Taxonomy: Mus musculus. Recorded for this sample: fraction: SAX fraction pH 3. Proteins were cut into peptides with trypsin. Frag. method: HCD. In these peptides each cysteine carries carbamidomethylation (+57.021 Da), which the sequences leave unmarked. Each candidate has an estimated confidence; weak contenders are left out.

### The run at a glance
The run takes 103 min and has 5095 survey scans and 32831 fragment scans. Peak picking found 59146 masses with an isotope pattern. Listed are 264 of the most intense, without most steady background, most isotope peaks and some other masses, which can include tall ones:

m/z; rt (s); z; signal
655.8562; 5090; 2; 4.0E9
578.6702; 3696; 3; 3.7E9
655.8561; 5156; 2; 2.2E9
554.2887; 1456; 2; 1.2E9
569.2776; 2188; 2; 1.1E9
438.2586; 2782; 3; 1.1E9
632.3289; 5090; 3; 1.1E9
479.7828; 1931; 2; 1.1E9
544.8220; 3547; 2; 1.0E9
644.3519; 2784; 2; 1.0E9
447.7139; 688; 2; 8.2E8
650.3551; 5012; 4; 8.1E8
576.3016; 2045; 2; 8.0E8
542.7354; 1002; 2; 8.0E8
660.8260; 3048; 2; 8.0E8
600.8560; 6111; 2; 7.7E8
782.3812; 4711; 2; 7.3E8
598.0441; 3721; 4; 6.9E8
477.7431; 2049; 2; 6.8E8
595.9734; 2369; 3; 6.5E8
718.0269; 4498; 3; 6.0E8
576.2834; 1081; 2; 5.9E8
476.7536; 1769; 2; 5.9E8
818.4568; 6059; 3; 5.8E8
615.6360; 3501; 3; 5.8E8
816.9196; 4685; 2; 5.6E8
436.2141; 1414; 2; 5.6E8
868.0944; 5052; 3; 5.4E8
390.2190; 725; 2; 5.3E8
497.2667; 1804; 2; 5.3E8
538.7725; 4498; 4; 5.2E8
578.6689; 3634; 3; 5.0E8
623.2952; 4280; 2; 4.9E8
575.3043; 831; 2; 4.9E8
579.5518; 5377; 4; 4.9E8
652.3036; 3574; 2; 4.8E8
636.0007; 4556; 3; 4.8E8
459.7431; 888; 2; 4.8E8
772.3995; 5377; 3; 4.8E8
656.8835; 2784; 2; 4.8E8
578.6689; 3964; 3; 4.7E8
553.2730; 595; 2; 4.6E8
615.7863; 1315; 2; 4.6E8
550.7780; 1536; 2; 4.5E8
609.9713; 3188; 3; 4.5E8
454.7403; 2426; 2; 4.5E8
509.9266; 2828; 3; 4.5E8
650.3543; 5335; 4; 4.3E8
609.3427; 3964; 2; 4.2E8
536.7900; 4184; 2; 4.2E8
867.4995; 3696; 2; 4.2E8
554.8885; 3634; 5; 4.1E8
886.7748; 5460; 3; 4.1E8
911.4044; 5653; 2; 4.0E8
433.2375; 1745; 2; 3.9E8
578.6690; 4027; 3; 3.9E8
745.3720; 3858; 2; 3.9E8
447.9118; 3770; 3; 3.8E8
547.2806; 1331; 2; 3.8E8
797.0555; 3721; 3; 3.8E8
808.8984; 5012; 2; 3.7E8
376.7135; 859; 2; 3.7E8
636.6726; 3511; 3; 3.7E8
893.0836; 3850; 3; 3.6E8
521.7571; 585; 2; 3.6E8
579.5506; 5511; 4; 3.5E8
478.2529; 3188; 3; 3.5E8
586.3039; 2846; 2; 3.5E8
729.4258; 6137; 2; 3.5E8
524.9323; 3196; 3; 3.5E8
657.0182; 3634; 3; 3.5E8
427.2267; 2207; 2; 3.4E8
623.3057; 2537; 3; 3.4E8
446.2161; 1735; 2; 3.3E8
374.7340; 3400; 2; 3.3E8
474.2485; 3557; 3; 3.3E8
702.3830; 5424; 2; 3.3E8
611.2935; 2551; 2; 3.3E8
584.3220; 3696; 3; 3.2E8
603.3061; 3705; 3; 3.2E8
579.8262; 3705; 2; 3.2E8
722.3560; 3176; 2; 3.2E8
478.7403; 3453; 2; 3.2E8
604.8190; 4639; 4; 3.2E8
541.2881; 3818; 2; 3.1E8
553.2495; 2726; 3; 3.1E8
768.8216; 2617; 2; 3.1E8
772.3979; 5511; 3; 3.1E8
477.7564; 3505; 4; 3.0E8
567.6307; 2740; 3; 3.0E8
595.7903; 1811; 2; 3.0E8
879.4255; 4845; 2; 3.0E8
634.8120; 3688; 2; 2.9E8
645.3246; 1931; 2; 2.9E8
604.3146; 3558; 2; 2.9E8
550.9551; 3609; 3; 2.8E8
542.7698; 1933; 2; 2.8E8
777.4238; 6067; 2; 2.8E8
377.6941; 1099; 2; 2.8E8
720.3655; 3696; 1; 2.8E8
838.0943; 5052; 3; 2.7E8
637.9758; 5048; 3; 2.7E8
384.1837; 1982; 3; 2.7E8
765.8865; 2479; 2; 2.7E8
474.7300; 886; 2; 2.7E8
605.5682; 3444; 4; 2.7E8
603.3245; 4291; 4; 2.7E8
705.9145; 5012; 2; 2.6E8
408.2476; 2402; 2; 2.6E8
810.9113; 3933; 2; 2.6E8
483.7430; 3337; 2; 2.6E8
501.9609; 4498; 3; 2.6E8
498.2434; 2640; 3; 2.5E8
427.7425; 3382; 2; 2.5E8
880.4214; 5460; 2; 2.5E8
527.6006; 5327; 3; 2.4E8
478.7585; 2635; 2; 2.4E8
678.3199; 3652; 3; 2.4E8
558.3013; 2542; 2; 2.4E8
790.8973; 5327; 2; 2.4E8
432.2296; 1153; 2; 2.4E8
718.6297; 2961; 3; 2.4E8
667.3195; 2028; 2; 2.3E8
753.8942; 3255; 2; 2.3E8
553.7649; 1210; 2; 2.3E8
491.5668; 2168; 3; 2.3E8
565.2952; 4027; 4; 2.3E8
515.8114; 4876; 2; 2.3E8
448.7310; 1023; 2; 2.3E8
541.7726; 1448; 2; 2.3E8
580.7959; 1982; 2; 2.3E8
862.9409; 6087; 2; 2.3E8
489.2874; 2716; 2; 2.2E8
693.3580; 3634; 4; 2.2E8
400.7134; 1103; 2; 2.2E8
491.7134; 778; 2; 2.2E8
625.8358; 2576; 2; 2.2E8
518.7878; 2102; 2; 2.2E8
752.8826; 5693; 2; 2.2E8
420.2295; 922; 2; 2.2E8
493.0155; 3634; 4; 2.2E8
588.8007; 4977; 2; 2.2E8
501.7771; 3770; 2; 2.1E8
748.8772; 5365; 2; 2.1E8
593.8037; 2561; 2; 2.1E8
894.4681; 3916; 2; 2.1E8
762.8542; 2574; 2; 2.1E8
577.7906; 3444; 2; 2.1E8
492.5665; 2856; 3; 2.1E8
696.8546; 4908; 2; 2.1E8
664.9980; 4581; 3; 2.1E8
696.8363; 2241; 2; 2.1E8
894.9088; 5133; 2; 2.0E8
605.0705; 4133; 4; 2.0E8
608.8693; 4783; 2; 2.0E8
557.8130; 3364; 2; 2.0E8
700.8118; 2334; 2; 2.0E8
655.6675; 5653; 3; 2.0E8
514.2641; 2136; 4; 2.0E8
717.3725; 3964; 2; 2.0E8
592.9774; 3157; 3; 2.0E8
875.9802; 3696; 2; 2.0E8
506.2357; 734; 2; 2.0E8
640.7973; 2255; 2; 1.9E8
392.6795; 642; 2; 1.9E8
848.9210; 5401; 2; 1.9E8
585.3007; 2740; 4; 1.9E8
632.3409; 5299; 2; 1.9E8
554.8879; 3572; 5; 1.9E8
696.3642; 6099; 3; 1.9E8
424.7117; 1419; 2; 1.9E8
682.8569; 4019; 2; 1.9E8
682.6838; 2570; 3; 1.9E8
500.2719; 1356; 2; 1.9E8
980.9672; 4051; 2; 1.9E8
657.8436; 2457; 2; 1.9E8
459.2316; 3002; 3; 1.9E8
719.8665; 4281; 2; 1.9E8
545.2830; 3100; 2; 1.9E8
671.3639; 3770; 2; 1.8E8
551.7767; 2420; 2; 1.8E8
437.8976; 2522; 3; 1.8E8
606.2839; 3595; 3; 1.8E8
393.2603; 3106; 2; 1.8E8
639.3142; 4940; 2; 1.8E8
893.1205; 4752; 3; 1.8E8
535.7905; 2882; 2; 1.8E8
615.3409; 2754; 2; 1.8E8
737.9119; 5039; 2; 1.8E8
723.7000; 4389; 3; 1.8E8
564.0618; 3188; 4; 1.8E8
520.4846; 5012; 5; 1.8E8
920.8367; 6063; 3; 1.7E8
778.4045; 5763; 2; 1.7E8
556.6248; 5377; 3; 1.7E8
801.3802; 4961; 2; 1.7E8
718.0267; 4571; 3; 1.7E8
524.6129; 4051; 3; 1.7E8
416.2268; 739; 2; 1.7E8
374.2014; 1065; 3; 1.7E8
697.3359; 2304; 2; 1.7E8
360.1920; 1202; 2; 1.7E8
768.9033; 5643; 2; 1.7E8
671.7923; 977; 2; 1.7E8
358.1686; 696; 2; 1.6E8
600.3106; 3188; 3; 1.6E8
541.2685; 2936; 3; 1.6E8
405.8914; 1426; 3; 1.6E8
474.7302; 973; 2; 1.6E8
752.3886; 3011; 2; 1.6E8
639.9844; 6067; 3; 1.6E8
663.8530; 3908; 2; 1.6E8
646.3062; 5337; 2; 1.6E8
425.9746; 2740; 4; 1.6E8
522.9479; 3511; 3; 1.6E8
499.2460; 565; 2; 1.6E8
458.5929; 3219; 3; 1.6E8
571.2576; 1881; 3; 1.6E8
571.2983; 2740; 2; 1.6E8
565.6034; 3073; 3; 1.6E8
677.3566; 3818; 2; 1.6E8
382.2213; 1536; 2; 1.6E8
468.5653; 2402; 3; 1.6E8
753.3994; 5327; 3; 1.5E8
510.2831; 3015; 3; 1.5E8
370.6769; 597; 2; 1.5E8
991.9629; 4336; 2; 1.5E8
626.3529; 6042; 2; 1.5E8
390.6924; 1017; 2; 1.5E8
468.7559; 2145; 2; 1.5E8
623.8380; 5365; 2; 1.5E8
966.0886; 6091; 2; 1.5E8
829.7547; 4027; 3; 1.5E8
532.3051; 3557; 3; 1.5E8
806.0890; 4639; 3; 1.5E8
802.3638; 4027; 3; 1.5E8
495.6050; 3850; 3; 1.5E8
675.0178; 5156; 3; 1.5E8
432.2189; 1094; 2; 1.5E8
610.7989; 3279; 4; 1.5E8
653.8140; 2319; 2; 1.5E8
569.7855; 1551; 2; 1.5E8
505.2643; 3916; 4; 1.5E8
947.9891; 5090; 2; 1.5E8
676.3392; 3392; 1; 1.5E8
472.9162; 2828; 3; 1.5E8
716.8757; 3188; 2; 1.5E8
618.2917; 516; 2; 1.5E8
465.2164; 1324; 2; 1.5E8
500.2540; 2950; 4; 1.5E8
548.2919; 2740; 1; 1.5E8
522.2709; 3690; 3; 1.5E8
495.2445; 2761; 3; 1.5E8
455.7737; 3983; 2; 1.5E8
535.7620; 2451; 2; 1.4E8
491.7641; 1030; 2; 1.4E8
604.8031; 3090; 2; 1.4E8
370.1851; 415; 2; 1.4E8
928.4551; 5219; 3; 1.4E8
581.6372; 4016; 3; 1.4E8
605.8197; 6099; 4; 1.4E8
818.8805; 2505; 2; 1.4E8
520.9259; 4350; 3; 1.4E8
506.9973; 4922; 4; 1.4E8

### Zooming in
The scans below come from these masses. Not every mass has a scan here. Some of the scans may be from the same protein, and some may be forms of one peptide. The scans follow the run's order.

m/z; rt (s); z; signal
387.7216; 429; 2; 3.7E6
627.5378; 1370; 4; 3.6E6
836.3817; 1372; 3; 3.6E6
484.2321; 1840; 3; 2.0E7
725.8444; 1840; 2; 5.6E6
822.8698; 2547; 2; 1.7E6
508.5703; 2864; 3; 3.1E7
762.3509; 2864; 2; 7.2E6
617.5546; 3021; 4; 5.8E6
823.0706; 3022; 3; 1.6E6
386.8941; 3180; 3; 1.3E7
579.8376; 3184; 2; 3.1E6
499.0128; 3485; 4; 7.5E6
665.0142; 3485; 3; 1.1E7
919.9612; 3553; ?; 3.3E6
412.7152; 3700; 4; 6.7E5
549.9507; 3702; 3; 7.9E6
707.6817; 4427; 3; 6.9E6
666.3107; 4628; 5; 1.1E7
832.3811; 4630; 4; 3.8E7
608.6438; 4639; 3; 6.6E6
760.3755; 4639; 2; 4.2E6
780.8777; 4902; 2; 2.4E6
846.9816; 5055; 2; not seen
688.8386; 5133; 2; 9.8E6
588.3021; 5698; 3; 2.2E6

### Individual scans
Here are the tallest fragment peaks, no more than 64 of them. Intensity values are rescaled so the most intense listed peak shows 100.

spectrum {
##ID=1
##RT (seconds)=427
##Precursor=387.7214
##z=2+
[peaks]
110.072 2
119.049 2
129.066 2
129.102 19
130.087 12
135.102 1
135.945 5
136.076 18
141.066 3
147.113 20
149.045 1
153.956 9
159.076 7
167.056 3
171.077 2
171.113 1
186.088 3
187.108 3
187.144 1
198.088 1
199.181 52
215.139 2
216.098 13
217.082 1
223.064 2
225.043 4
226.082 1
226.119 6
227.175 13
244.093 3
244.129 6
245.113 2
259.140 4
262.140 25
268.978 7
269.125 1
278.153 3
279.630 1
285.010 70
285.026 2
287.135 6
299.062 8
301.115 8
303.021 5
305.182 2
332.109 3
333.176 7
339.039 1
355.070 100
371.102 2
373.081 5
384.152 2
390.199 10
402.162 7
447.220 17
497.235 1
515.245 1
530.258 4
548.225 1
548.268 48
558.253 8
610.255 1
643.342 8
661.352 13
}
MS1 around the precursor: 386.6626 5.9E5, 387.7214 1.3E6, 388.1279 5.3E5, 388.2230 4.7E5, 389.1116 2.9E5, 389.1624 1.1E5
Ranked matches:
- ILTGGADK (confidence 99%)
Fragment ions: 129.102 is y1-H2O, 130.087 is y1-NH3, 147.113 is y1, 186.088 is int. GGA, 198.088 is int. TGG-H2O, 199.181 is a2, 216.098 is int. TGG, 227.175 is b2, 244.093 is int. GAD, 244.129 is y2-H2O, 245.113 is y2-NH3, 262.140 is y2, 287.135 is int. TGGA, 301.115 is int. GGAD, 333.176 is y3, 390.199 is y4, 447.220 is y5, 530.258 is y6-H2O, 548.268 is y6, 643.342 is y7-H2O, 661.352 is y7

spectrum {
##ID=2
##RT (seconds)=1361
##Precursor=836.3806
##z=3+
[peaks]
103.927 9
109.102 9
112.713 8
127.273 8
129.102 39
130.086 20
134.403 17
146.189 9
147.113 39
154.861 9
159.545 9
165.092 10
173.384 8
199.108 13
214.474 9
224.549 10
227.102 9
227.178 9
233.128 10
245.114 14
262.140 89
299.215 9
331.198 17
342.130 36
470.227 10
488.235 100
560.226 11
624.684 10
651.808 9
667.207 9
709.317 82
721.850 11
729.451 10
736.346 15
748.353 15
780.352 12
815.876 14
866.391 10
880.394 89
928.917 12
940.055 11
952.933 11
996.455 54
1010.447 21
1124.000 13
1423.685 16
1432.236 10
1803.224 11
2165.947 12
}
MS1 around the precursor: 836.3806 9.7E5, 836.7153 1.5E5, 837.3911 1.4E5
Ranked matches:
- DSGEVSSREGRAADAAAEPYPEDK (confidence 90%)
Fragment ions: 129.102 is y1-H2O, 130.086 is y1-NH3, 147.113 is y1, 199.108 is int. EP-CO, 227.102 is int. EP, 245.114 is y2-NH3, 262.140 is y2, 342.130 is int. PED, 470.227 is y4-H2O, 488.235 is y4, 651.808 is b13²⁺, 709.317 is b14²⁺, 748.353 is y6, 780.352 is b16²⁺, 815.876 is b17²⁺, 880.394 is b18²⁺, 928.917 is b19²⁺, 1010.447 is b20²⁺

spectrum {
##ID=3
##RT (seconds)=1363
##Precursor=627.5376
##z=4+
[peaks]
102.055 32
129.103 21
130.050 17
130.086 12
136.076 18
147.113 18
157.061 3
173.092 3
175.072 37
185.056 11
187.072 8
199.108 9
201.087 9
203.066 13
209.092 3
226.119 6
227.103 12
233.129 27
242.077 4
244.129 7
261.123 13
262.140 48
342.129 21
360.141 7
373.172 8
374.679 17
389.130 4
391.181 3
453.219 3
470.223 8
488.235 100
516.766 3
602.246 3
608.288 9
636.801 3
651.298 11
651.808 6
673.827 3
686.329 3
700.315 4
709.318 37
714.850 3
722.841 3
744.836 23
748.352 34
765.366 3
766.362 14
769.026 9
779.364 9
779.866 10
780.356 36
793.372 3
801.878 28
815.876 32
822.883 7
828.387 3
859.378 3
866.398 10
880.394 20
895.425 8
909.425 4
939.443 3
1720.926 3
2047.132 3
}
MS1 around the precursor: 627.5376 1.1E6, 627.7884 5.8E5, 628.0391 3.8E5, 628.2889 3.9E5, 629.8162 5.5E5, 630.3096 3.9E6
Same neutral mass as scan 2, at another charge and at about the same time. Shared peaks include scan 2's b14²⁺, b16²⁺, b17²⁺, b18²⁺, y1, y2, y4 and y6.
Ranked matches:
- DSGEVSSREGRAADAAAEPYPEDK (confidence 99%)
Fragment ions: 102.055 is imm(E), 129.103 is y1-H2O, 130.086 is y1-NH3, 136.076 is imm(Y), 147.113 is y1, 173.092 is int. AE-CO, 175.072 is a2, 185.056 is b2-H2O, 187.072 is int. GE, 199.108 is int. EP-CO, 201.087 is int. AE, 203.066 is b2, 209.092 is int. EP-H2O, 227.103 is int. EP, 233.129 is int. PY-CO, 242.077 is b3-H2O, 244.129 is y2-H2O, 261.123 is int. PY, 262.140 is y2, 342.129 is int. PED, 373.172 is y3-H2O, 374.679 is y6²⁺, 389.130 is b4, 391.181 is y3, 470.223 is y4-H2O, 488.235 is y4, 602.246 is int. PYPED, 651.298 is y5, 651.808 is b13²⁺, 700.315 is b14-H2O²⁺, 709.318 is b14²⁺, 744.836 is b15²⁺, 748.352 is y6, 769.026 is y22³⁺, 780.356 is b16²⁺, 815.876 is b17²⁺, 859.378 is y7-H2O, 880.394 is b18²⁺

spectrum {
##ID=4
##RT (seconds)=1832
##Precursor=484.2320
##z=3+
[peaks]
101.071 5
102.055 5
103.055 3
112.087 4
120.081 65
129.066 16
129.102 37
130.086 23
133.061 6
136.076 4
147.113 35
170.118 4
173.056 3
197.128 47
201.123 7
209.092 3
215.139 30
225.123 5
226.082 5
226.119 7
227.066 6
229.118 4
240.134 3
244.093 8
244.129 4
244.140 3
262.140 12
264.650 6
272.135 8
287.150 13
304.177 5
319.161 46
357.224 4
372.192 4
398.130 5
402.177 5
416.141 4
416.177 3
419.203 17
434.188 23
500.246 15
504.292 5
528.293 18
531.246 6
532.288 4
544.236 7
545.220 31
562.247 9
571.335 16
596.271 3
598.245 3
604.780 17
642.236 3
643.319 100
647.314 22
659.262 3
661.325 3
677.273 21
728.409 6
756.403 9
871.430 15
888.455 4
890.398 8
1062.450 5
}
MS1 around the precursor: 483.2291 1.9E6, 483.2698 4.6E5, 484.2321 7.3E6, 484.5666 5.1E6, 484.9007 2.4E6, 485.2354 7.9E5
Ranked matches:
- EIFRDLDQDGDK (confidence 99%)
Fragment ions: 101.071 is imm(Q), 102.055 is a1, 112.087 is imm(R-NH3), 120.081 is imm(F), 129.102 is y1-H2O, 130.086 is y1-NH3, 147.113 is y1, 173.056 is int. DG, 201.123 is int. DL-CO, 215.139 is a2, 225.123 is b2-H2O, 229.118 is int. DL, 244.093 is int. DQ, 244.129 is y2-H2O, 244.140 is int. RD-CO, 262.140 is y2, 264.650 is b4-H2O²⁺, 272.135 is int. RD, 304.177 is int. FR, 319.161 is y3, 372.192 is b3-H2O, 416.141 is int. DQDG, 416.177 is y4-H2O, 419.203 is int. FRD, 434.188 is y4, 500.246 is b8-H2O²⁺, 528.293 is b4-H2O, 531.246 is y9²⁺, 532.288 is int. IFRD, 544.236 is y5-H2O, 545.220 is y5-NH3, 562.247 is y5, 596.271 is y10-NH3²⁺, 604.780 is y10²⁺, 643.319 is b5-H2O, 659.262 is y6-H2O, 661.325 is b5, 677.273 is y6, 756.403 is b6-H2O, 871.430 is b7-H2O

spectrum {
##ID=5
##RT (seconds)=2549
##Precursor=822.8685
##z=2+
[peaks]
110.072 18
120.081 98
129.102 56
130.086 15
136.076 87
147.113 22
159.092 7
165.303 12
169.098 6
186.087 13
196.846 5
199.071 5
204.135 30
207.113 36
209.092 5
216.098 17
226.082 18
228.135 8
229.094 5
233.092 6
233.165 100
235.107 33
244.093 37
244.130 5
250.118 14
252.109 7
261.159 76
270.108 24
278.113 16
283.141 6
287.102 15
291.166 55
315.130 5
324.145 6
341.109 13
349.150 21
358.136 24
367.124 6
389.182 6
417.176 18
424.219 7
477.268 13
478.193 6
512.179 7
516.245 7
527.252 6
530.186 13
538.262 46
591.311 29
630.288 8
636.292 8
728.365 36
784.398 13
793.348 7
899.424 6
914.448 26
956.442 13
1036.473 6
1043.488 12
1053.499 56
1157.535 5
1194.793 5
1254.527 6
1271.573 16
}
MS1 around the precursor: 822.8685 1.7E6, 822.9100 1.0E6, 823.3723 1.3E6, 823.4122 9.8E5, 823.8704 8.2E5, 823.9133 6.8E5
Ranked matches:
- YANENPGDFVNYNK (confidence 99%)
Fragment ions: 120.081 is imm(F), 129.102 is y1-H2O, 130.086 is y1-NH3, 136.076 is imm(Y), 147.113 is y1, 186.087 is int. AN, 207.113 is a2, 216.098 is int. NE-CO, 226.082 is int. NE-H2O, 235.107 is b2, 244.093 is int. NE, 244.130 is y2-NH3, 250.118 is int. NY-CO, 270.108 is int. PGD, 278.113 is int. NY, 315.130 is int. ANE, 349.150 is b3, 358.136 is int. NEN, 417.176 is int. PGDF, 424.219 is y3, 478.193 is b4, 516.245 is int. PGDFV, 527.252 is y9²⁺, 538.262 is y4, 630.288 is int. PGDFVN, 784.398 is y6, 899.424 is y7, 956.442 is y8, 1036.473 is y9-NH3, 1053.499 is y9
Probable co-eluting peptide: IFINNEWHNSVSGK, 2+, precursor 822.91. Ions: 204.135 is y2, 261.159 is b2, 291.166 is y3, 477.268 is y5, 591.311 is y6, 728.365 is y7, 914.448 is y8, 1043.488 is y9, 1157.535 is y10, 1271.573 is y11

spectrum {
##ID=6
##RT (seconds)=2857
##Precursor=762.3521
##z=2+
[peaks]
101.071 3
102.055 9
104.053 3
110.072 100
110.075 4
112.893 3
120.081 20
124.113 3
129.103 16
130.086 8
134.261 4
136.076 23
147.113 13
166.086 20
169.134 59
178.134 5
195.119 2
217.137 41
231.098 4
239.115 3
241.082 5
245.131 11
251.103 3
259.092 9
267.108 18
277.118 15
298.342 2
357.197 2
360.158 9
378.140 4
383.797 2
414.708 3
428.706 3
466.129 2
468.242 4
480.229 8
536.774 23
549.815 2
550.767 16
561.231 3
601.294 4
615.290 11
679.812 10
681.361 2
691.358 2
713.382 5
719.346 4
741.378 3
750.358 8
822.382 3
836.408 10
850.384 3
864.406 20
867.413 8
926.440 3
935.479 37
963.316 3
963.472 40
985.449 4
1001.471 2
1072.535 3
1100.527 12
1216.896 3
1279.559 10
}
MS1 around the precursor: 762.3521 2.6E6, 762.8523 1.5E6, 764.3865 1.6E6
Ranked matches:
- LMDYARNVHEEF (confidence 99%)
Fragment ions: 102.055 is imm(E), 104.053 is imm(M), 110.072 is imm(H), 120.081 is imm(F), 136.076 is imm(Y), 166.086 is y1, 217.137 is a2, 231.098 is int. EE-CO, 239.115 is int. HE-CO, 241.082 is int. EE-H2O, 245.131 is b2, 259.092 is int. EE, 267.108 is int. HE, 277.118 is y2-H2O, 360.158 is b3, 550.767 is b9²⁺, 561.231 is y4, 615.290 is b10²⁺, 679.812 is b11²⁺, 750.358 is b6, 836.408 is a7, 864.406 is b7, 935.479 is a8, 963.472 is b8, 1001.471 is y8, 1072.535 is a9, 1100.527 is b9, 1279.559 is y10

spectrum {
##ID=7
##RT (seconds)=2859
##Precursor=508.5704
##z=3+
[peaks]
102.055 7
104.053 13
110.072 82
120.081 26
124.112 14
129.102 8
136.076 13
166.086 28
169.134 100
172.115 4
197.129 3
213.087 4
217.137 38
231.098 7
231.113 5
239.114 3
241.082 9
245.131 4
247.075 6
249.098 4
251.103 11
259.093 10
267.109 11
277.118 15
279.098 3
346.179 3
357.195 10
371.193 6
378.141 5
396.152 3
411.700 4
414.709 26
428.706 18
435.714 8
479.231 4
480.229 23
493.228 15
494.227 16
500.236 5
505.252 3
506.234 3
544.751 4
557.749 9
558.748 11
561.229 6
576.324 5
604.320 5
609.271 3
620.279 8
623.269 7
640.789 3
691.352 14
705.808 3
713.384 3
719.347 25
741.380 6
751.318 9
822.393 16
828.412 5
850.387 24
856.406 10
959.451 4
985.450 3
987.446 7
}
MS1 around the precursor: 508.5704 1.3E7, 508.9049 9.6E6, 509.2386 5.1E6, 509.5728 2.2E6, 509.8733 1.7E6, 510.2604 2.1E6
Same neutral mass as scan 6, at another charge and at about the same time. Shared peaks include that scan's b2, y1 and y4.
Ranked matches:
- LMDYARNVHEEF (confidence 90%)
Fragment ions: 102.055 is imm(E), 104.053 is imm(M), 110.072 is imm(H), 120.081 is imm(F), 136.076 is imm(Y), 166.086 is y1, 217.137 is a2, 245.131 is b2, 277.118 is y2-H2O, 378.141 is int. HEE-H2O, 396.152 is int. HEE, 505.252 is int. YARN, 506.234 is int. DYAR, 561.229 is y4, 705.808 is y11²⁺

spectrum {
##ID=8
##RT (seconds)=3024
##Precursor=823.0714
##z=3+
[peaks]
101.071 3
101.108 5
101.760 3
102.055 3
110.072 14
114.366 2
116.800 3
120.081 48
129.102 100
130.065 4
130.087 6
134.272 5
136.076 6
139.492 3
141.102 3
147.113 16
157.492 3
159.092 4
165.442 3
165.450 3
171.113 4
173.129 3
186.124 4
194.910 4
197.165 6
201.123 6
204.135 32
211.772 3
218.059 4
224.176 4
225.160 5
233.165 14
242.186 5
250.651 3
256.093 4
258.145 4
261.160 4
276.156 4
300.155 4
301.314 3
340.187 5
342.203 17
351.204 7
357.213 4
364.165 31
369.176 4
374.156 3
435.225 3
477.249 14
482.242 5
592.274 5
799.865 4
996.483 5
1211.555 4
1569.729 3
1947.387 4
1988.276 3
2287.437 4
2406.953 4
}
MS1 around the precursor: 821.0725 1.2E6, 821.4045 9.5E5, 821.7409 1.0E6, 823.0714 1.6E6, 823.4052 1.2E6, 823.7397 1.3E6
Ranked matches:
- KLDASILEDRDKPYACDICGK (confidence 90%)
Fragment ions: 101.108 is a1, 102.055 is imm(E), 129.102 is y1-H2O, 130.087 is y1-NH3, 136.076 is imm(Y), 147.113 is y1, 186.124 is y2-H2O, 204.135 is y2, 224.176 is b2-H2O, 225.160 is b2-NH3, 242.186 is b2, 258.145 is b5²⁺, 300.155 is int. LDA, 340.187 is b3-NH3, 357.213 is b3, 364.165 is y3, 477.249 is y4, 592.274 is y5, 1211.555 is y10

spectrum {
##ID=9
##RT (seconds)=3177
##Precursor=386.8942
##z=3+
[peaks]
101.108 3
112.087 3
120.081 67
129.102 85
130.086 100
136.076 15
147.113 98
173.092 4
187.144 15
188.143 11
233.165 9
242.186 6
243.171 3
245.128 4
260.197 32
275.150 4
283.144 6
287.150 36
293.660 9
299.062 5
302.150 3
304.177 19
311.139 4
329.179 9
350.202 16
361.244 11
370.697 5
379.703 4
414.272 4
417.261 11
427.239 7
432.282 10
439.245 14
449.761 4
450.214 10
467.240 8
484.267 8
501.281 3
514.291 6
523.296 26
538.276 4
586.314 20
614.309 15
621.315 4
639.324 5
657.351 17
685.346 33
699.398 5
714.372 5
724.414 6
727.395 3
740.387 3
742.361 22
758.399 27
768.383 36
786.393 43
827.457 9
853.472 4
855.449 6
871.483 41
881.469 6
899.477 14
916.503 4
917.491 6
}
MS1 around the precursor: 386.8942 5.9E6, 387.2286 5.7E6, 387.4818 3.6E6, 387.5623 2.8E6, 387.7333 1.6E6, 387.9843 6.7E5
Ranked matches:
- IFRYFATLK (confidence 99%)
Fragment ions: 101.108 is imm(K), 112.087 is imm(R-NH3), 120.081 is imm(F), 129.102 is y1-H2O, 130.086 is y1-NH3, 136.076 is imm(Y), 147.113 is y1, 173.092 is int. AT, 233.165 is a2, 242.186 is y2-H2O, 243.171 is y2-NH3, 260.197 is y2, 283.144 is int. YF-CO, 304.177 is int. FR, 311.139 is int. YF, 361.244 is y3, 414.272 is y4-H2O, 417.261 is b3, 432.282 is y4, 449.761 is y7²⁺, 467.240 is int. FRY, 514.291 is y8-H2O²⁺, 523.296 is y8²⁺, 538.276 is int. RYFA, 614.309 is int. FRYF, 699.398 is a5, 727.395 is b5, 871.483 is a7, 881.469 is b7-H2O, 899.477 is b7

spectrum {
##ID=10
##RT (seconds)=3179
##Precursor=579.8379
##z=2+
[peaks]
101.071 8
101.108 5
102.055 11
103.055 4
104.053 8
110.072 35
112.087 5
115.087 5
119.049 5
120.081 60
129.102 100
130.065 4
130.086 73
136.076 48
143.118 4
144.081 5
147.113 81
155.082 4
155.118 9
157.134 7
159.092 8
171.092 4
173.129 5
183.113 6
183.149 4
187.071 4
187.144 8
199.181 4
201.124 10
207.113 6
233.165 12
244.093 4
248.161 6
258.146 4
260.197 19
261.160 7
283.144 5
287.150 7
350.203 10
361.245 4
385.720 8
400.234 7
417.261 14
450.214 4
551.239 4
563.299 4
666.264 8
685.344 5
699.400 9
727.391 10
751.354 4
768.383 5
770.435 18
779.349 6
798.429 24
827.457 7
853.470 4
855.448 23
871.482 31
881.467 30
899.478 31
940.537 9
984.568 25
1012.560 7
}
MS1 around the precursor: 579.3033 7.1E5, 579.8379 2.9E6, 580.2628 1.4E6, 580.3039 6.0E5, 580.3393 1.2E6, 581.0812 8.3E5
The same neutral mass as scan 9, at another charge and at about the same time. The peaks in common include scan 9's b3, b5, b7, y1, y2 and y3.
Ranked matches:
- IFRYFATLK (confidence 99%)
Fragment ions: 101.108 is imm(K), 112.087 is imm(R-NH3), 120.081 is imm(F), 129.102 is y1-H2O, 130.086 is y1-NH3, 136.076 is imm(Y), 147.113 is y1, 233.165 is a2, 260.197 is y2, 261.160 is b2, 361.245 is y3, 400.234 is b3-NH3, 417.261 is b3, 563.299 is b4-NH3, 699.400 is a5, 727.391 is b5, 770.435 is a6, 798.429 is b6, 871.482 is a7, 881.467 is b7-H2O, 899.478 is b7, 984.568 is a8, 1012.560 is b8

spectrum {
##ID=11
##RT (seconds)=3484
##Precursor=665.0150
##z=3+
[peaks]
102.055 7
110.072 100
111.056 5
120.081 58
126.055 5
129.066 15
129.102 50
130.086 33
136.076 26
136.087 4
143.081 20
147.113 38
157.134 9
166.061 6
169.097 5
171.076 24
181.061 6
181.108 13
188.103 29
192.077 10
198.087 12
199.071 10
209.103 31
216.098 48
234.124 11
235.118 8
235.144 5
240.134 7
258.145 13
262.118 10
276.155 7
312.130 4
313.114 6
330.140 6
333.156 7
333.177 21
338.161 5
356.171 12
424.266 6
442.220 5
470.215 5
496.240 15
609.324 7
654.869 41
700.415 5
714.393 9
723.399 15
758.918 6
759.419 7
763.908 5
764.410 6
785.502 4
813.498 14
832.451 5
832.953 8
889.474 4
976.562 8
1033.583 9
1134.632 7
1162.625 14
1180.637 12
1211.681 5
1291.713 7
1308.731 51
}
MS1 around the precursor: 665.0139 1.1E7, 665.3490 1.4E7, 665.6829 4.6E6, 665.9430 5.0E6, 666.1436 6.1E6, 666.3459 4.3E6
Ranked matches:
- NTNFAHPAVRYLLYGEK (confidence 99%)
Fragment ions: 102.055 is imm(E), 110.072 is imm(H), 120.081 is imm(F), 129.102 is y1-H2O, 130.086 is y1-NH3, 136.076 is imm(Y), 147.113 is y1, 169.097 is int. PA, 181.108 is int. AH-CO, 188.103 is a2, 198.087 is b2-H2O, 199.071 is b2-NH3, 209.103 is int. AH, 216.098 is b2, 234.124 is int. NF-CO, 235.118 is int. HP, 258.145 is y2-H2O, 262.118 is int. NF, 276.155 is y2, 312.130 is b3-H2O, 313.114 is b3-NH3, 330.140 is b3, 333.156 is int. NFA, 333.177 is y3, 356.171 is int. FAH, 424.266 is int. PAVR, 470.215 is int. NFAH, 496.240 is y4, 609.324 is y5, 654.869 is y11²⁺, 700.415 is int. PAVRYL, 714.393 is y12-H2O²⁺, 723.399 is y12²⁺, 758.918 is y13²⁺, 759.419 is y13²⁺ isotope, 832.451 is y14²⁺, 832.953 is y14²⁺ isotope, 889.474 is y15²⁺, 1211.681 is y10, 1291.713 is y11-NH3, 1308.731 is y11

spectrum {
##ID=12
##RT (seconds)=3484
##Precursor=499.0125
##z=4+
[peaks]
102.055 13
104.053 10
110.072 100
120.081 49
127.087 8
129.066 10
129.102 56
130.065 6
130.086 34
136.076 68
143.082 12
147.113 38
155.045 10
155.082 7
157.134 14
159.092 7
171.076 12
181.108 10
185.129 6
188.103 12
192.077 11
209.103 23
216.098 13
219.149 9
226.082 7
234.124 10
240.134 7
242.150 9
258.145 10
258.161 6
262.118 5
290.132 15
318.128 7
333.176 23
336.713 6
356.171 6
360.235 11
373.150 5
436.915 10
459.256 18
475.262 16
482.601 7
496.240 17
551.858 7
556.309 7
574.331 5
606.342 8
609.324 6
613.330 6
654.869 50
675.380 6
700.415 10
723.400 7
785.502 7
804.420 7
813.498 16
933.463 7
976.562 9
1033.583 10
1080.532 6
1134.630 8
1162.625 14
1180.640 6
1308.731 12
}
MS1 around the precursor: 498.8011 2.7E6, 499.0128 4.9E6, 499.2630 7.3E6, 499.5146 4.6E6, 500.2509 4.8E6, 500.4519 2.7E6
Same neutral mass as scan 11, in a different charge state and at about the same time. Recurring here: that scan's b2, y1, y3, y4, y5, y11, y11²⁺ and y12²⁺.
Ranked matches:
- NTNFAHPAVRYLLYGEK (confidence 99%)
Fragment ions: 102.055 is imm(E), 110.072 is imm(H), 120.081 is imm(F), 129.102 is y1-H2O, 130.086 is y1-NH3, 136.076 is imm(Y), 147.113 is y1, 181.108 is int. AH-CO, 188.103 is a2, 209.103 is int. AH, 216.098 is b2, 234.124 is int. NF-CO, 258.145 is y2-H2O, 262.118 is int. NF, 333.176 is y3, 356.171 is int. FAH, 436.915 is y11³⁺, 482.601 is y12³⁺, 496.240 is y4, 606.342 is y10²⁺, 609.324 is y5, 654.869 is y11²⁺, 700.415 is int. PAVRYL, 723.400 is y12²⁺, 1308.731 is y11

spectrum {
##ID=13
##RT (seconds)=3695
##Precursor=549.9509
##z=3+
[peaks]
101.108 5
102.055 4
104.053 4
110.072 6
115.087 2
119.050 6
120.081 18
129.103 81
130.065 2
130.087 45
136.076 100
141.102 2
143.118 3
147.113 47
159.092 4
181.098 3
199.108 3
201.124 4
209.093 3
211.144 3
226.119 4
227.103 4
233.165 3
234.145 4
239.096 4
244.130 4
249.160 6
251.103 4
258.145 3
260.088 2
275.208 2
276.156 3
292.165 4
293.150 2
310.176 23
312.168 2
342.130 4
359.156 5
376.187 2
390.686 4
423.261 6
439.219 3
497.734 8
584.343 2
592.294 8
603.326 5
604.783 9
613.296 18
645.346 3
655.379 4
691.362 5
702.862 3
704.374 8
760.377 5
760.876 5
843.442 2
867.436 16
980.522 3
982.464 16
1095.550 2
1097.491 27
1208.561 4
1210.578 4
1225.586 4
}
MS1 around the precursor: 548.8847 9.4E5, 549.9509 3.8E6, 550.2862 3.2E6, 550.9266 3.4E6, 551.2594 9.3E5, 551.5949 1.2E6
Ranked matches:
- KDDYTARLFDIYK (confidence 99%)
Fragment ions: 101.108 is a1, 120.081 is imm(F), 129.103 is y1-H2O, 130.087 is y1-NH3, 136.076 is imm(Y), 147.113 is y1, 226.119 is b2-H2O, 227.103 is b2-NH3, 244.130 is b2, 292.165 is y2-H2O, 293.150 is y2-NH3, 310.176 is y2, 342.130 is b3-NH3, 359.156 is b3, 376.187 is int. LFD, 423.261 is y3, 604.783 is b10-NH3²⁺, 613.296 is b10²⁺, 645.346 is y10²⁺, 702.862 is y11²⁺, 760.377 is y12²⁺, 760.876 is y12²⁺ isotope, 1208.561 is b10-NH3, 1225.586 is b10

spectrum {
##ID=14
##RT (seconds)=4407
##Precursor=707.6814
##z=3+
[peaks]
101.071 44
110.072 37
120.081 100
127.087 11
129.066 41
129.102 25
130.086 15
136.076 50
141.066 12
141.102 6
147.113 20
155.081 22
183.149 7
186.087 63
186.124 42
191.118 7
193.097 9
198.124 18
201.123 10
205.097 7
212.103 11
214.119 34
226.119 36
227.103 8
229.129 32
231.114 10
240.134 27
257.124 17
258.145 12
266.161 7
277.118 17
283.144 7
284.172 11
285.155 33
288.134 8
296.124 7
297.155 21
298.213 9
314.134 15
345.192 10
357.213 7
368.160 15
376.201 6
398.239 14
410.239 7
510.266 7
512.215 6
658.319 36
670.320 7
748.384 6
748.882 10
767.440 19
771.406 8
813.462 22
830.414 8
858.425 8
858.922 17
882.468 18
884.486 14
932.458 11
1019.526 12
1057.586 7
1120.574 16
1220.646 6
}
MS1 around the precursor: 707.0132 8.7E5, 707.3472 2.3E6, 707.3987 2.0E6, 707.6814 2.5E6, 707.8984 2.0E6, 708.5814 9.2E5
Ranked matches: not identified
Part of the spectrum fits: GAGAFGYFEVTHDITRYSK, 3+, precursor 707.01. Ions: 129.066 is b2, 147.113 is y1, 186.087 is b3, 257.124 is b4, 767.440 is y6, 882.468 is y7, 1019.526 is y8, 1120.574 is y9

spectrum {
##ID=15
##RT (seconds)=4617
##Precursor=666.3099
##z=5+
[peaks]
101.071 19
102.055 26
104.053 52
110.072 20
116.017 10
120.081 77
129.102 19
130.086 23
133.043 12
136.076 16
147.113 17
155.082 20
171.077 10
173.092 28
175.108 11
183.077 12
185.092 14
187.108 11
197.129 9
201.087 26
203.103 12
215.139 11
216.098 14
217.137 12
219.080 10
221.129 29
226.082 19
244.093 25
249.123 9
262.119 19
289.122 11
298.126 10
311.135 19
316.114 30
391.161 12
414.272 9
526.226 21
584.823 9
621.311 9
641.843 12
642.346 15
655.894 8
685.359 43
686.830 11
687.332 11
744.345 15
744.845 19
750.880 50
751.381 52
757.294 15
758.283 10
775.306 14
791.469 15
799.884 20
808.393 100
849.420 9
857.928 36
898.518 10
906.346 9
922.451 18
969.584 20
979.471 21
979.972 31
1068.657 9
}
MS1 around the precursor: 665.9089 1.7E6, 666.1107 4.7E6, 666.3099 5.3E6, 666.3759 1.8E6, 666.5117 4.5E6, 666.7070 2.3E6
Ranked matches:
- EAQNTCAMLTTFNEVDMSNIQEMRARHK via the M+2 peak (confidence 85%)
Fragment ions: 101.071 is imm(Q), 102.055 is a1, 104.053 is imm(M), 110.072 is imm(H), 120.081 is imm(F), 129.102 is y1-H2O, 130.086 is y1-NH3, 133.043 is imm(C(cam)), 147.113 is y1, 173.092 is a2, 175.108 is int. TT-CO, 183.077 is b2-H2O, 185.092 is int. TT-H2O, 197.129 is int. LT-H2O, 201.087 is b2, 203.103 is int. TT, 215.139 is int. LT, 216.098 is int. NT, 219.080 is int. MS, 221.129 is int. TF-CO, 226.082 is int. NE-H2O, 244.093 is int. NE, 249.123 is int. TF, 262.119 is int. FN, 311.135 is b3-H2O, 391.161 is int. FNE, 526.226 is b5-H2O, 584.823 is y9²⁺, 641.843 is y10²⁺, 642.346 is y10²⁺ isotope, 685.359 is y11²⁺, 750.880 is y12²⁺, 751.381 is y12²⁺ isotope, 757.294 is b7-H2O, 758.283 is b7-NH3, 775.306 is b7, 799.884 is y13-NH3²⁺, 808.393 is y13²⁺, 849.420 is y14-NH3²⁺, 857.928 is y14²⁺, 906.346 is b8, 922.451 is y15²⁺, 979.471 is y16²⁺, 979.972 is y16²⁺ isotope

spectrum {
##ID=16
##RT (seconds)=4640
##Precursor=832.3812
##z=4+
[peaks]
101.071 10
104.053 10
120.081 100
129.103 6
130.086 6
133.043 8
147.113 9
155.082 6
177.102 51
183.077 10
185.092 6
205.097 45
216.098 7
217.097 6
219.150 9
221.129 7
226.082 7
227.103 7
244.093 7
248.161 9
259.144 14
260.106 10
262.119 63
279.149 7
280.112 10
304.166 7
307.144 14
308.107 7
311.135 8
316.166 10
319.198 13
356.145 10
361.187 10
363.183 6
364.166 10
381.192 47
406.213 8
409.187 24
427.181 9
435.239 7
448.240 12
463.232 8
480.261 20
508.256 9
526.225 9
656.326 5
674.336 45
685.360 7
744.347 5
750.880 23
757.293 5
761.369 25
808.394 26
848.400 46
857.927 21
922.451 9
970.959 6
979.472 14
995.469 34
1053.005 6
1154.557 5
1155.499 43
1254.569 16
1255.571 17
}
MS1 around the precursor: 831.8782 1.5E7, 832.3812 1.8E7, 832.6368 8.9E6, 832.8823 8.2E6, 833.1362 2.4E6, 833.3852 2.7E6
Ranked matches:
- EAQNTCAMLTTFNEVDMSNIQEMRARHK via the M+1 peak (confidence 50%)
- EAQN[Deamidated]TCAMLTTFNEVDMSNIQEMRARHK (confidence 30%)
- EAQNTCAMLTTFN[Deamidated]EVDMSNIQEMRARHK (confidence 10%)
Fragment ions for the leading candidate: 101.071 is imm(Q), 104.053 is imm(M), 120.081 is imm(F), 129.103 is y1-H2O, 130.086 is y1-NH3, 133.043 is imm(C(cam)), 147.113 is y1, 183.077 is b2-H2O, 311.135 is b3-H2O, 526.225 is b5-H2O, 685.360 is y11²⁺, 750.880 is y12²⁺, 757.293 is b7-H2O, 808.394 is y13²⁺, 857.927 is y14²⁺, 922.451 is y15²⁺, 970.959 is y16-NH3²⁺, 979.472 is y16²⁺, 1053.005 is y17²⁺

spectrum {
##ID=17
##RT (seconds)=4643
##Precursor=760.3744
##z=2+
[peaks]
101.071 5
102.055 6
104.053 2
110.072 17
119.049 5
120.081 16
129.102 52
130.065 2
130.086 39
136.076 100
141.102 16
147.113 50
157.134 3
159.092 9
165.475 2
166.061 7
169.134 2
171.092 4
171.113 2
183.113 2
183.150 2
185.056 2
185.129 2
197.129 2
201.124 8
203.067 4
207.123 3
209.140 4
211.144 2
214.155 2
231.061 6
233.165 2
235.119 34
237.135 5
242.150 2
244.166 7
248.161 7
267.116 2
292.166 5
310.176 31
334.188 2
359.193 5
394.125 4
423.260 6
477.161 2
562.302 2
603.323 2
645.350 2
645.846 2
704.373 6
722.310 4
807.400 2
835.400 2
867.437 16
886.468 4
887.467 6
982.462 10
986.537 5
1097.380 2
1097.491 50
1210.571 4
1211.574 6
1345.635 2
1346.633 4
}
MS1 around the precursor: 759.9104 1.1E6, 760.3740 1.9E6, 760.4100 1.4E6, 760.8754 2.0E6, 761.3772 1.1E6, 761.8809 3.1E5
Compared with scan 13, this peptide measures about 128.10 Da lighter. Recurring here: that scan's y1, y2, y3 and y10²⁺. Shifted by that mass: that scan's b3 to 231.061 (b2 here), b10 to 1097.491 (b9 here).
Ranked matches:
- DDYTARLFDIYK (confidence 99%)
Fragment ions: 120.081 is imm(F), 129.102 is y1-H2O, 130.086 is y1-NH3, 136.076 is imm(Y), 147.113 is y1, 203.067 is a2, 231.061 is b2, 292.166 is y2-H2O, 310.176 is y2, 394.125 is b3, 423.260 is y3, 477.161 is b4-H2O, 645.350 is y10²⁺, 645.846 is y10²⁺ isotope, 722.310 is b6, 807.400 is a7, 835.400 is b7, 982.462 is b8, 1097.491 is b9, 1210.571 is b10, 1211.574 is b10 isotope

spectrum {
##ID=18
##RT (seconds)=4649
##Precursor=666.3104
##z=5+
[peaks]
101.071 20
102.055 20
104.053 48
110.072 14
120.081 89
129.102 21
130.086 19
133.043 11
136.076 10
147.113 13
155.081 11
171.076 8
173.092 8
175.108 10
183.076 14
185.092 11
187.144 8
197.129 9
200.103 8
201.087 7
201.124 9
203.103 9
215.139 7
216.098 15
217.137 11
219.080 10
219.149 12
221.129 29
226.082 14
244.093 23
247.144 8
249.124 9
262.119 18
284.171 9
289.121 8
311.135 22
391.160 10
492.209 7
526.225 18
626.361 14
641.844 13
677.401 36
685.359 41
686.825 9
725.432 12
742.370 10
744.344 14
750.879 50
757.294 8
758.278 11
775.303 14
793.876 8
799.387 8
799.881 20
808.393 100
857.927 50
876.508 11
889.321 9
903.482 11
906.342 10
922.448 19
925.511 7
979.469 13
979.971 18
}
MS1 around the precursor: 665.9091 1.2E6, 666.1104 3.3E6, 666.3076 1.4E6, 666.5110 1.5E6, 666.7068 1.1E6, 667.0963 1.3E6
Ranked matches:
- EAQNTCAMLTTFNEVDMSNIQEMRARHK via the M+2 peak (confidence 90%)
Fragment ions: 101.071 is imm(Q), 102.055 is a1, 104.053 is imm(M), 110.072 is imm(H), 120.081 is imm(F), 129.102 is y1-H2O, 130.086 is y1-NH3, 133.043 is imm(C(cam)), 147.113 is y1, 173.092 is a2, 175.108 is int. TT-CO, 183.076 is b2-H2O, 185.092 is int. TT-H2O, 187.144 is int. LT-CO, 197.129 is int. LT-H2O, 200.103 is int. AQ, 201.087 is b2, 203.103 is int. TT, 215.139 is int. LT, 216.098 is int. NT, 219.080 is int. MS, 221.129 is int. TF-CO, 226.082 is int. NE-H2O, 244.093 is int. NE, 249.124 is int. TF, 262.119 is int. FN, 284.171 is y2, 311.135 is b3-H2O, 391.160 is int. FNE, 492.209 is int. TFNE, 526.225 is b5-H2O, 641.844 is y10²⁺, 685.359 is y11²⁺, 742.370 is y12-NH3²⁺, 750.879 is y12²⁺, 757.294 is b7-H2O, 758.278 is b7-NH3, 775.303 is b7, 799.387 is y13-H2O²⁺, 799.881 is y13-NH3²⁺, 808.393 is y13²⁺, 857.927 is y14²⁺, 889.321 is b8-NH3, 906.342 is b8, 922.448 is y15²⁺, 979.469 is y16²⁺, 979.971 is y16²⁺ isotope

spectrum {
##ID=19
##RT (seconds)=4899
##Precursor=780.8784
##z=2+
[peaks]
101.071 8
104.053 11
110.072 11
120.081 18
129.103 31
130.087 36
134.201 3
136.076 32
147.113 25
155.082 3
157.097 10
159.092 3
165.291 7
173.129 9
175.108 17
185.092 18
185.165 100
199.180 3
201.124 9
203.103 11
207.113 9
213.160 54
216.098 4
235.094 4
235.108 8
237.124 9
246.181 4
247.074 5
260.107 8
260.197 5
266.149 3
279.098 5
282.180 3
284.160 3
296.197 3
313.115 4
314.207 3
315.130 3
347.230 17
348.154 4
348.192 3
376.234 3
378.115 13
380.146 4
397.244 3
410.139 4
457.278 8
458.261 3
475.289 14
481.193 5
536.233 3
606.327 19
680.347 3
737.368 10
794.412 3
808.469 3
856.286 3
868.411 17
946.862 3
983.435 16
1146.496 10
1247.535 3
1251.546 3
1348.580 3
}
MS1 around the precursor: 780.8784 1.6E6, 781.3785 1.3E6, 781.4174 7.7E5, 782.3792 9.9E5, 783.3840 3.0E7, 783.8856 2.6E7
Ranked matches:
- IVTTYDMMMQSLK (confidence 99%)
Fragment ions: 101.071 is imm(Q), 104.053 is imm(M), 129.103 is y1-H2O, 130.087 is y1-NH3, 136.076 is imm(Y), 147.113 is y1, 173.129 is int. VT-CO, 175.108 is int. TT-CO, 185.092 is int. TT-H2O, 185.165 is a2, 201.124 is int. VT, 203.103 is int. TT, 213.160 is b2, 216.098 is int. QS, 247.074 is int. DM, 260.107 is int. MQ, 260.197 is y2, 279.098 is int. YD, 296.197 is b3-H2O, 314.207 is b3, 347.230 is y3, 378.115 is int. DMM, 380.146 is int. TYD, 397.244 is b4-H2O, 410.139 is int. YDM, 457.278 is y4-H2O, 458.261 is y4-NH3, 475.289 is y4, 481.193 is int. TTYD, 606.327 is y5, 737.368 is y6, 868.411 is y7, 983.435 is y8, 1146.496 is y9, 1247.535 is y10, 1348.580 is y11

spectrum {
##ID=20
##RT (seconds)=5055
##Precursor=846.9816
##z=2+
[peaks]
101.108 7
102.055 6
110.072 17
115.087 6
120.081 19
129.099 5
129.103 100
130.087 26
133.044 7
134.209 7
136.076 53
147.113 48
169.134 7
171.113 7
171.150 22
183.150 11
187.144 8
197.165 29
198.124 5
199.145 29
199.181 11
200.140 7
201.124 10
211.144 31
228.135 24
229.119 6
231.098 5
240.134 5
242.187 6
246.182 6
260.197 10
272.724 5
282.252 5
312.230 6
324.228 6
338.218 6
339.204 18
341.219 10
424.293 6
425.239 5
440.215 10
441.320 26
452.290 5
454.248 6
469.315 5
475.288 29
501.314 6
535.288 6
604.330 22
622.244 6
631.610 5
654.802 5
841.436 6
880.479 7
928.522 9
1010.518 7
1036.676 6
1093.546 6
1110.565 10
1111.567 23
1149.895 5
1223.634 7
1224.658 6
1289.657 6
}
Ranked matches:
- KLNLLTEYIEGGTLK via the M+1 peak (confidence 99%)
Fragment ions: 101.108 is a1, 102.055 is imm(E), 129.103 is y1-H2O, 130.087 is y1-NH3, 136.076 is imm(Y), 147.113 is y1, 242.187 is b2, 260.197 is y2, 338.218 is b3-H2O, 339.204 is b3-NH3, 341.219 is int. LNL, 441.320 is a4, 452.290 is b4-NH3, 469.315 is b4, 475.288 is y5, 604.330 is y6, 880.479 is y8, 1093.546 is y10-NH3, 1110.565 is y10, 1111.567 is y10 isotope

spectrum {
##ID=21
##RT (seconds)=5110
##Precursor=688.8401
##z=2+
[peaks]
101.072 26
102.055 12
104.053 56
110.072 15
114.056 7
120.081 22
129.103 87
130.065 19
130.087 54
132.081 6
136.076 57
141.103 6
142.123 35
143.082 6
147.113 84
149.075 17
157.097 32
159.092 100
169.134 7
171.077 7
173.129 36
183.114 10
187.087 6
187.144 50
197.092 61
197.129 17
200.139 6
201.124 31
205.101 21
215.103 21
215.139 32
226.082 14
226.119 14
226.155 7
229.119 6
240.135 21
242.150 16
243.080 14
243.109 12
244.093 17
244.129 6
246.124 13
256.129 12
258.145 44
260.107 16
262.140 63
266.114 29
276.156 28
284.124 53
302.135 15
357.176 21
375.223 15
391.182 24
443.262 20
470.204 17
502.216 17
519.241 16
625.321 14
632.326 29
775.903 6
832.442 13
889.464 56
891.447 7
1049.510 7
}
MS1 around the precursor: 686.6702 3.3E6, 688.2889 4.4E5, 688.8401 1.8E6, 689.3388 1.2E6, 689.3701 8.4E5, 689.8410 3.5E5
Ranked matches:
- [Acetyl]-ATSWGSILQDEK (confidence 99%)
Fragment ions: 101.072 is imm(Q), 102.055 is imm(E), 114.056 is b1, 129.103 is y1-H2O, 130.087 is y1-NH3, 147.113 is y1, 159.092 is imm(W), 197.092 is b2-H2O, 215.103 is b2, 258.145 is y2-H2O, 276.156 is y2, 284.124 is b3-H2O, 302.135 is b3, 357.176 is int. LQD, 391.182 is y3, 470.204 is b4-H2O, 502.216 is y4-NH3, 519.241 is y4, 632.326 is y5, 832.442 is y7, 889.464 is y8

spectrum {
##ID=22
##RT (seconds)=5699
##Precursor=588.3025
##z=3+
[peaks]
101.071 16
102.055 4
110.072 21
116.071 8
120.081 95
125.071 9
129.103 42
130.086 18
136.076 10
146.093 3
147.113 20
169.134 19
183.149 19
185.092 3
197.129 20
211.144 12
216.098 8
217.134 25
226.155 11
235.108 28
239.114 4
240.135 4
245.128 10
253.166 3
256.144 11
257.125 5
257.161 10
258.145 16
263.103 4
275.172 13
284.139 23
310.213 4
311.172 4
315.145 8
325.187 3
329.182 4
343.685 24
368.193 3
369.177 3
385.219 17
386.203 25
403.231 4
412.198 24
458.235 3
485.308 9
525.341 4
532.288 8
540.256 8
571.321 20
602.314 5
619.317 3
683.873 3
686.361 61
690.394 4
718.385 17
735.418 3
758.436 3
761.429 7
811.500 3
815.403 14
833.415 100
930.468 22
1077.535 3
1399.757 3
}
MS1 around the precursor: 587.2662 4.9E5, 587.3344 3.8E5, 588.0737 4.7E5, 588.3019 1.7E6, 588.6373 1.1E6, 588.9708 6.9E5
Ranked matches:
- DFLRSVDPFPWQQK (confidence 99%)
Fragment ions: 101.071 is imm(Q), 120.081 is imm(F), 129.103 is y1-H2O, 130.086 is y1-NH3, 147.113 is y1, 217.134 is int. PF-CO, 235.108 is a2, 245.128 is int. PF, 256.144 is int. PW-CO, 257.125 is int. QQ, 257.161 is y2-H2O, 258.145 is y2-NH3, 263.103 is b2, 275.172 is y2, 284.139 is int. PW, 315.145 is int. WQ, 343.685 is y5²⁺, 385.219 is y3-H2O, 386.203 is y3-NH3, 403.231 is y3, 412.198 is int. PWQ, 458.235 is int. RSVD, 532.288 is b4, 540.256 is int. PWQQ, 619.317 is b5, 686.361 is y5, 690.394 is a6, 718.385 is b6, 815.403 is b7-H2O, 833.415 is b7, 930.468 is b8, 1077.535 is b9

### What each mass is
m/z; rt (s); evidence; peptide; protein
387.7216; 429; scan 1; ILTGGADK; Prpf19
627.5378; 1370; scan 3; DSGEVSSREGRAADAAAEPYPEDK; Micu1
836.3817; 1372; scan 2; DSGEVSSREGRAADAAAEPYPEDK; Micu1
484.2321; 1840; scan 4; EIFRDLDQDGDK; Sdf4
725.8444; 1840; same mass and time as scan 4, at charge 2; EIFRDLDQDGDK; Sdf4
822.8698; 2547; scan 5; YANENPGDFVNYNK; Plcl2
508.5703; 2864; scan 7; LMDYARNVHEEF; Sdf4
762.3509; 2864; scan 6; LMDYARNVHEEF; Sdf4
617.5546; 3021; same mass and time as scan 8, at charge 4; KLDASILEDRDKPYACDICGK; Dpf2
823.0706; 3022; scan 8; KLDASILEDRDKPYACDICGK; Dpf2
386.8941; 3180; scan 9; IFRYFATLK; Micu1
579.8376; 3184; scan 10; IFRYFATLK; Micu1
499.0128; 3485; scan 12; NTNFAHPAVRYLLYGEK; Dap3
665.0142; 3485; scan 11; NTNFAHPAVRYLLYGEK; Dap3
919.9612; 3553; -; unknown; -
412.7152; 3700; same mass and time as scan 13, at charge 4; KDDYTARLFDIYK; Gss
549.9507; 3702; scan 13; KDDYTARLFDIYK; Gss
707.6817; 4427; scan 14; unknown; -
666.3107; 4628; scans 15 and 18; EAQNTCAMLTTFNEVDMSNIQEMRARHK via the M+2 peak; Dlst
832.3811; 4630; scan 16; EAQNTCAMLTTFNEVDMSNIQEMRARHK via the M+1 peak (uncertain); Dlst
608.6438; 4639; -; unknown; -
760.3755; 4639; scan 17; DDYTARLFDIYK; Gss
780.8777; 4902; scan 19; IVTTYDMMMQSLK; Plcl2
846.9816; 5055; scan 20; KLNLLTEYIEGGTLK via the M+1 peak; Limk2
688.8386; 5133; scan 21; [Acetyl]-ATSWGSILQDEK; Gss
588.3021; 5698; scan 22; DFLRSVDPFPWQQK; Limk2

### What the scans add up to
- Scans 2, 3, 9 and 10: 2 peptides of Calcium uptake protein 1, mitochondrial (Micu1, Q8VCX5). These scans cover residues 78-101 and 129-137 of its 477 residues.
- Scans 4, 6 and 7: 2 peptides of 45 kDa calcium-binding protein (Sdf4, Q61112). These scans cover residues 239-250 and 350-361 of its 361 residues.
- Scans 5 and 19: 2 peptides of Inactive phospholipase C-like protein 2 (Plcl2, Q8K394). These scans cover residues 657-670 and 1001-1013 of its 1128 residues.
- Scans 13, 17 and 21: 3 peptides of Glutathione synthetase (Gss, P51855). These scans cover residues 2-13 and 96-108 of its 474 residues.
- Scans 20 and 22: 2 peptides of LIM domain kinase 2 (Limk2, O54785). These scans cover residues 400-428 of its 638 residues.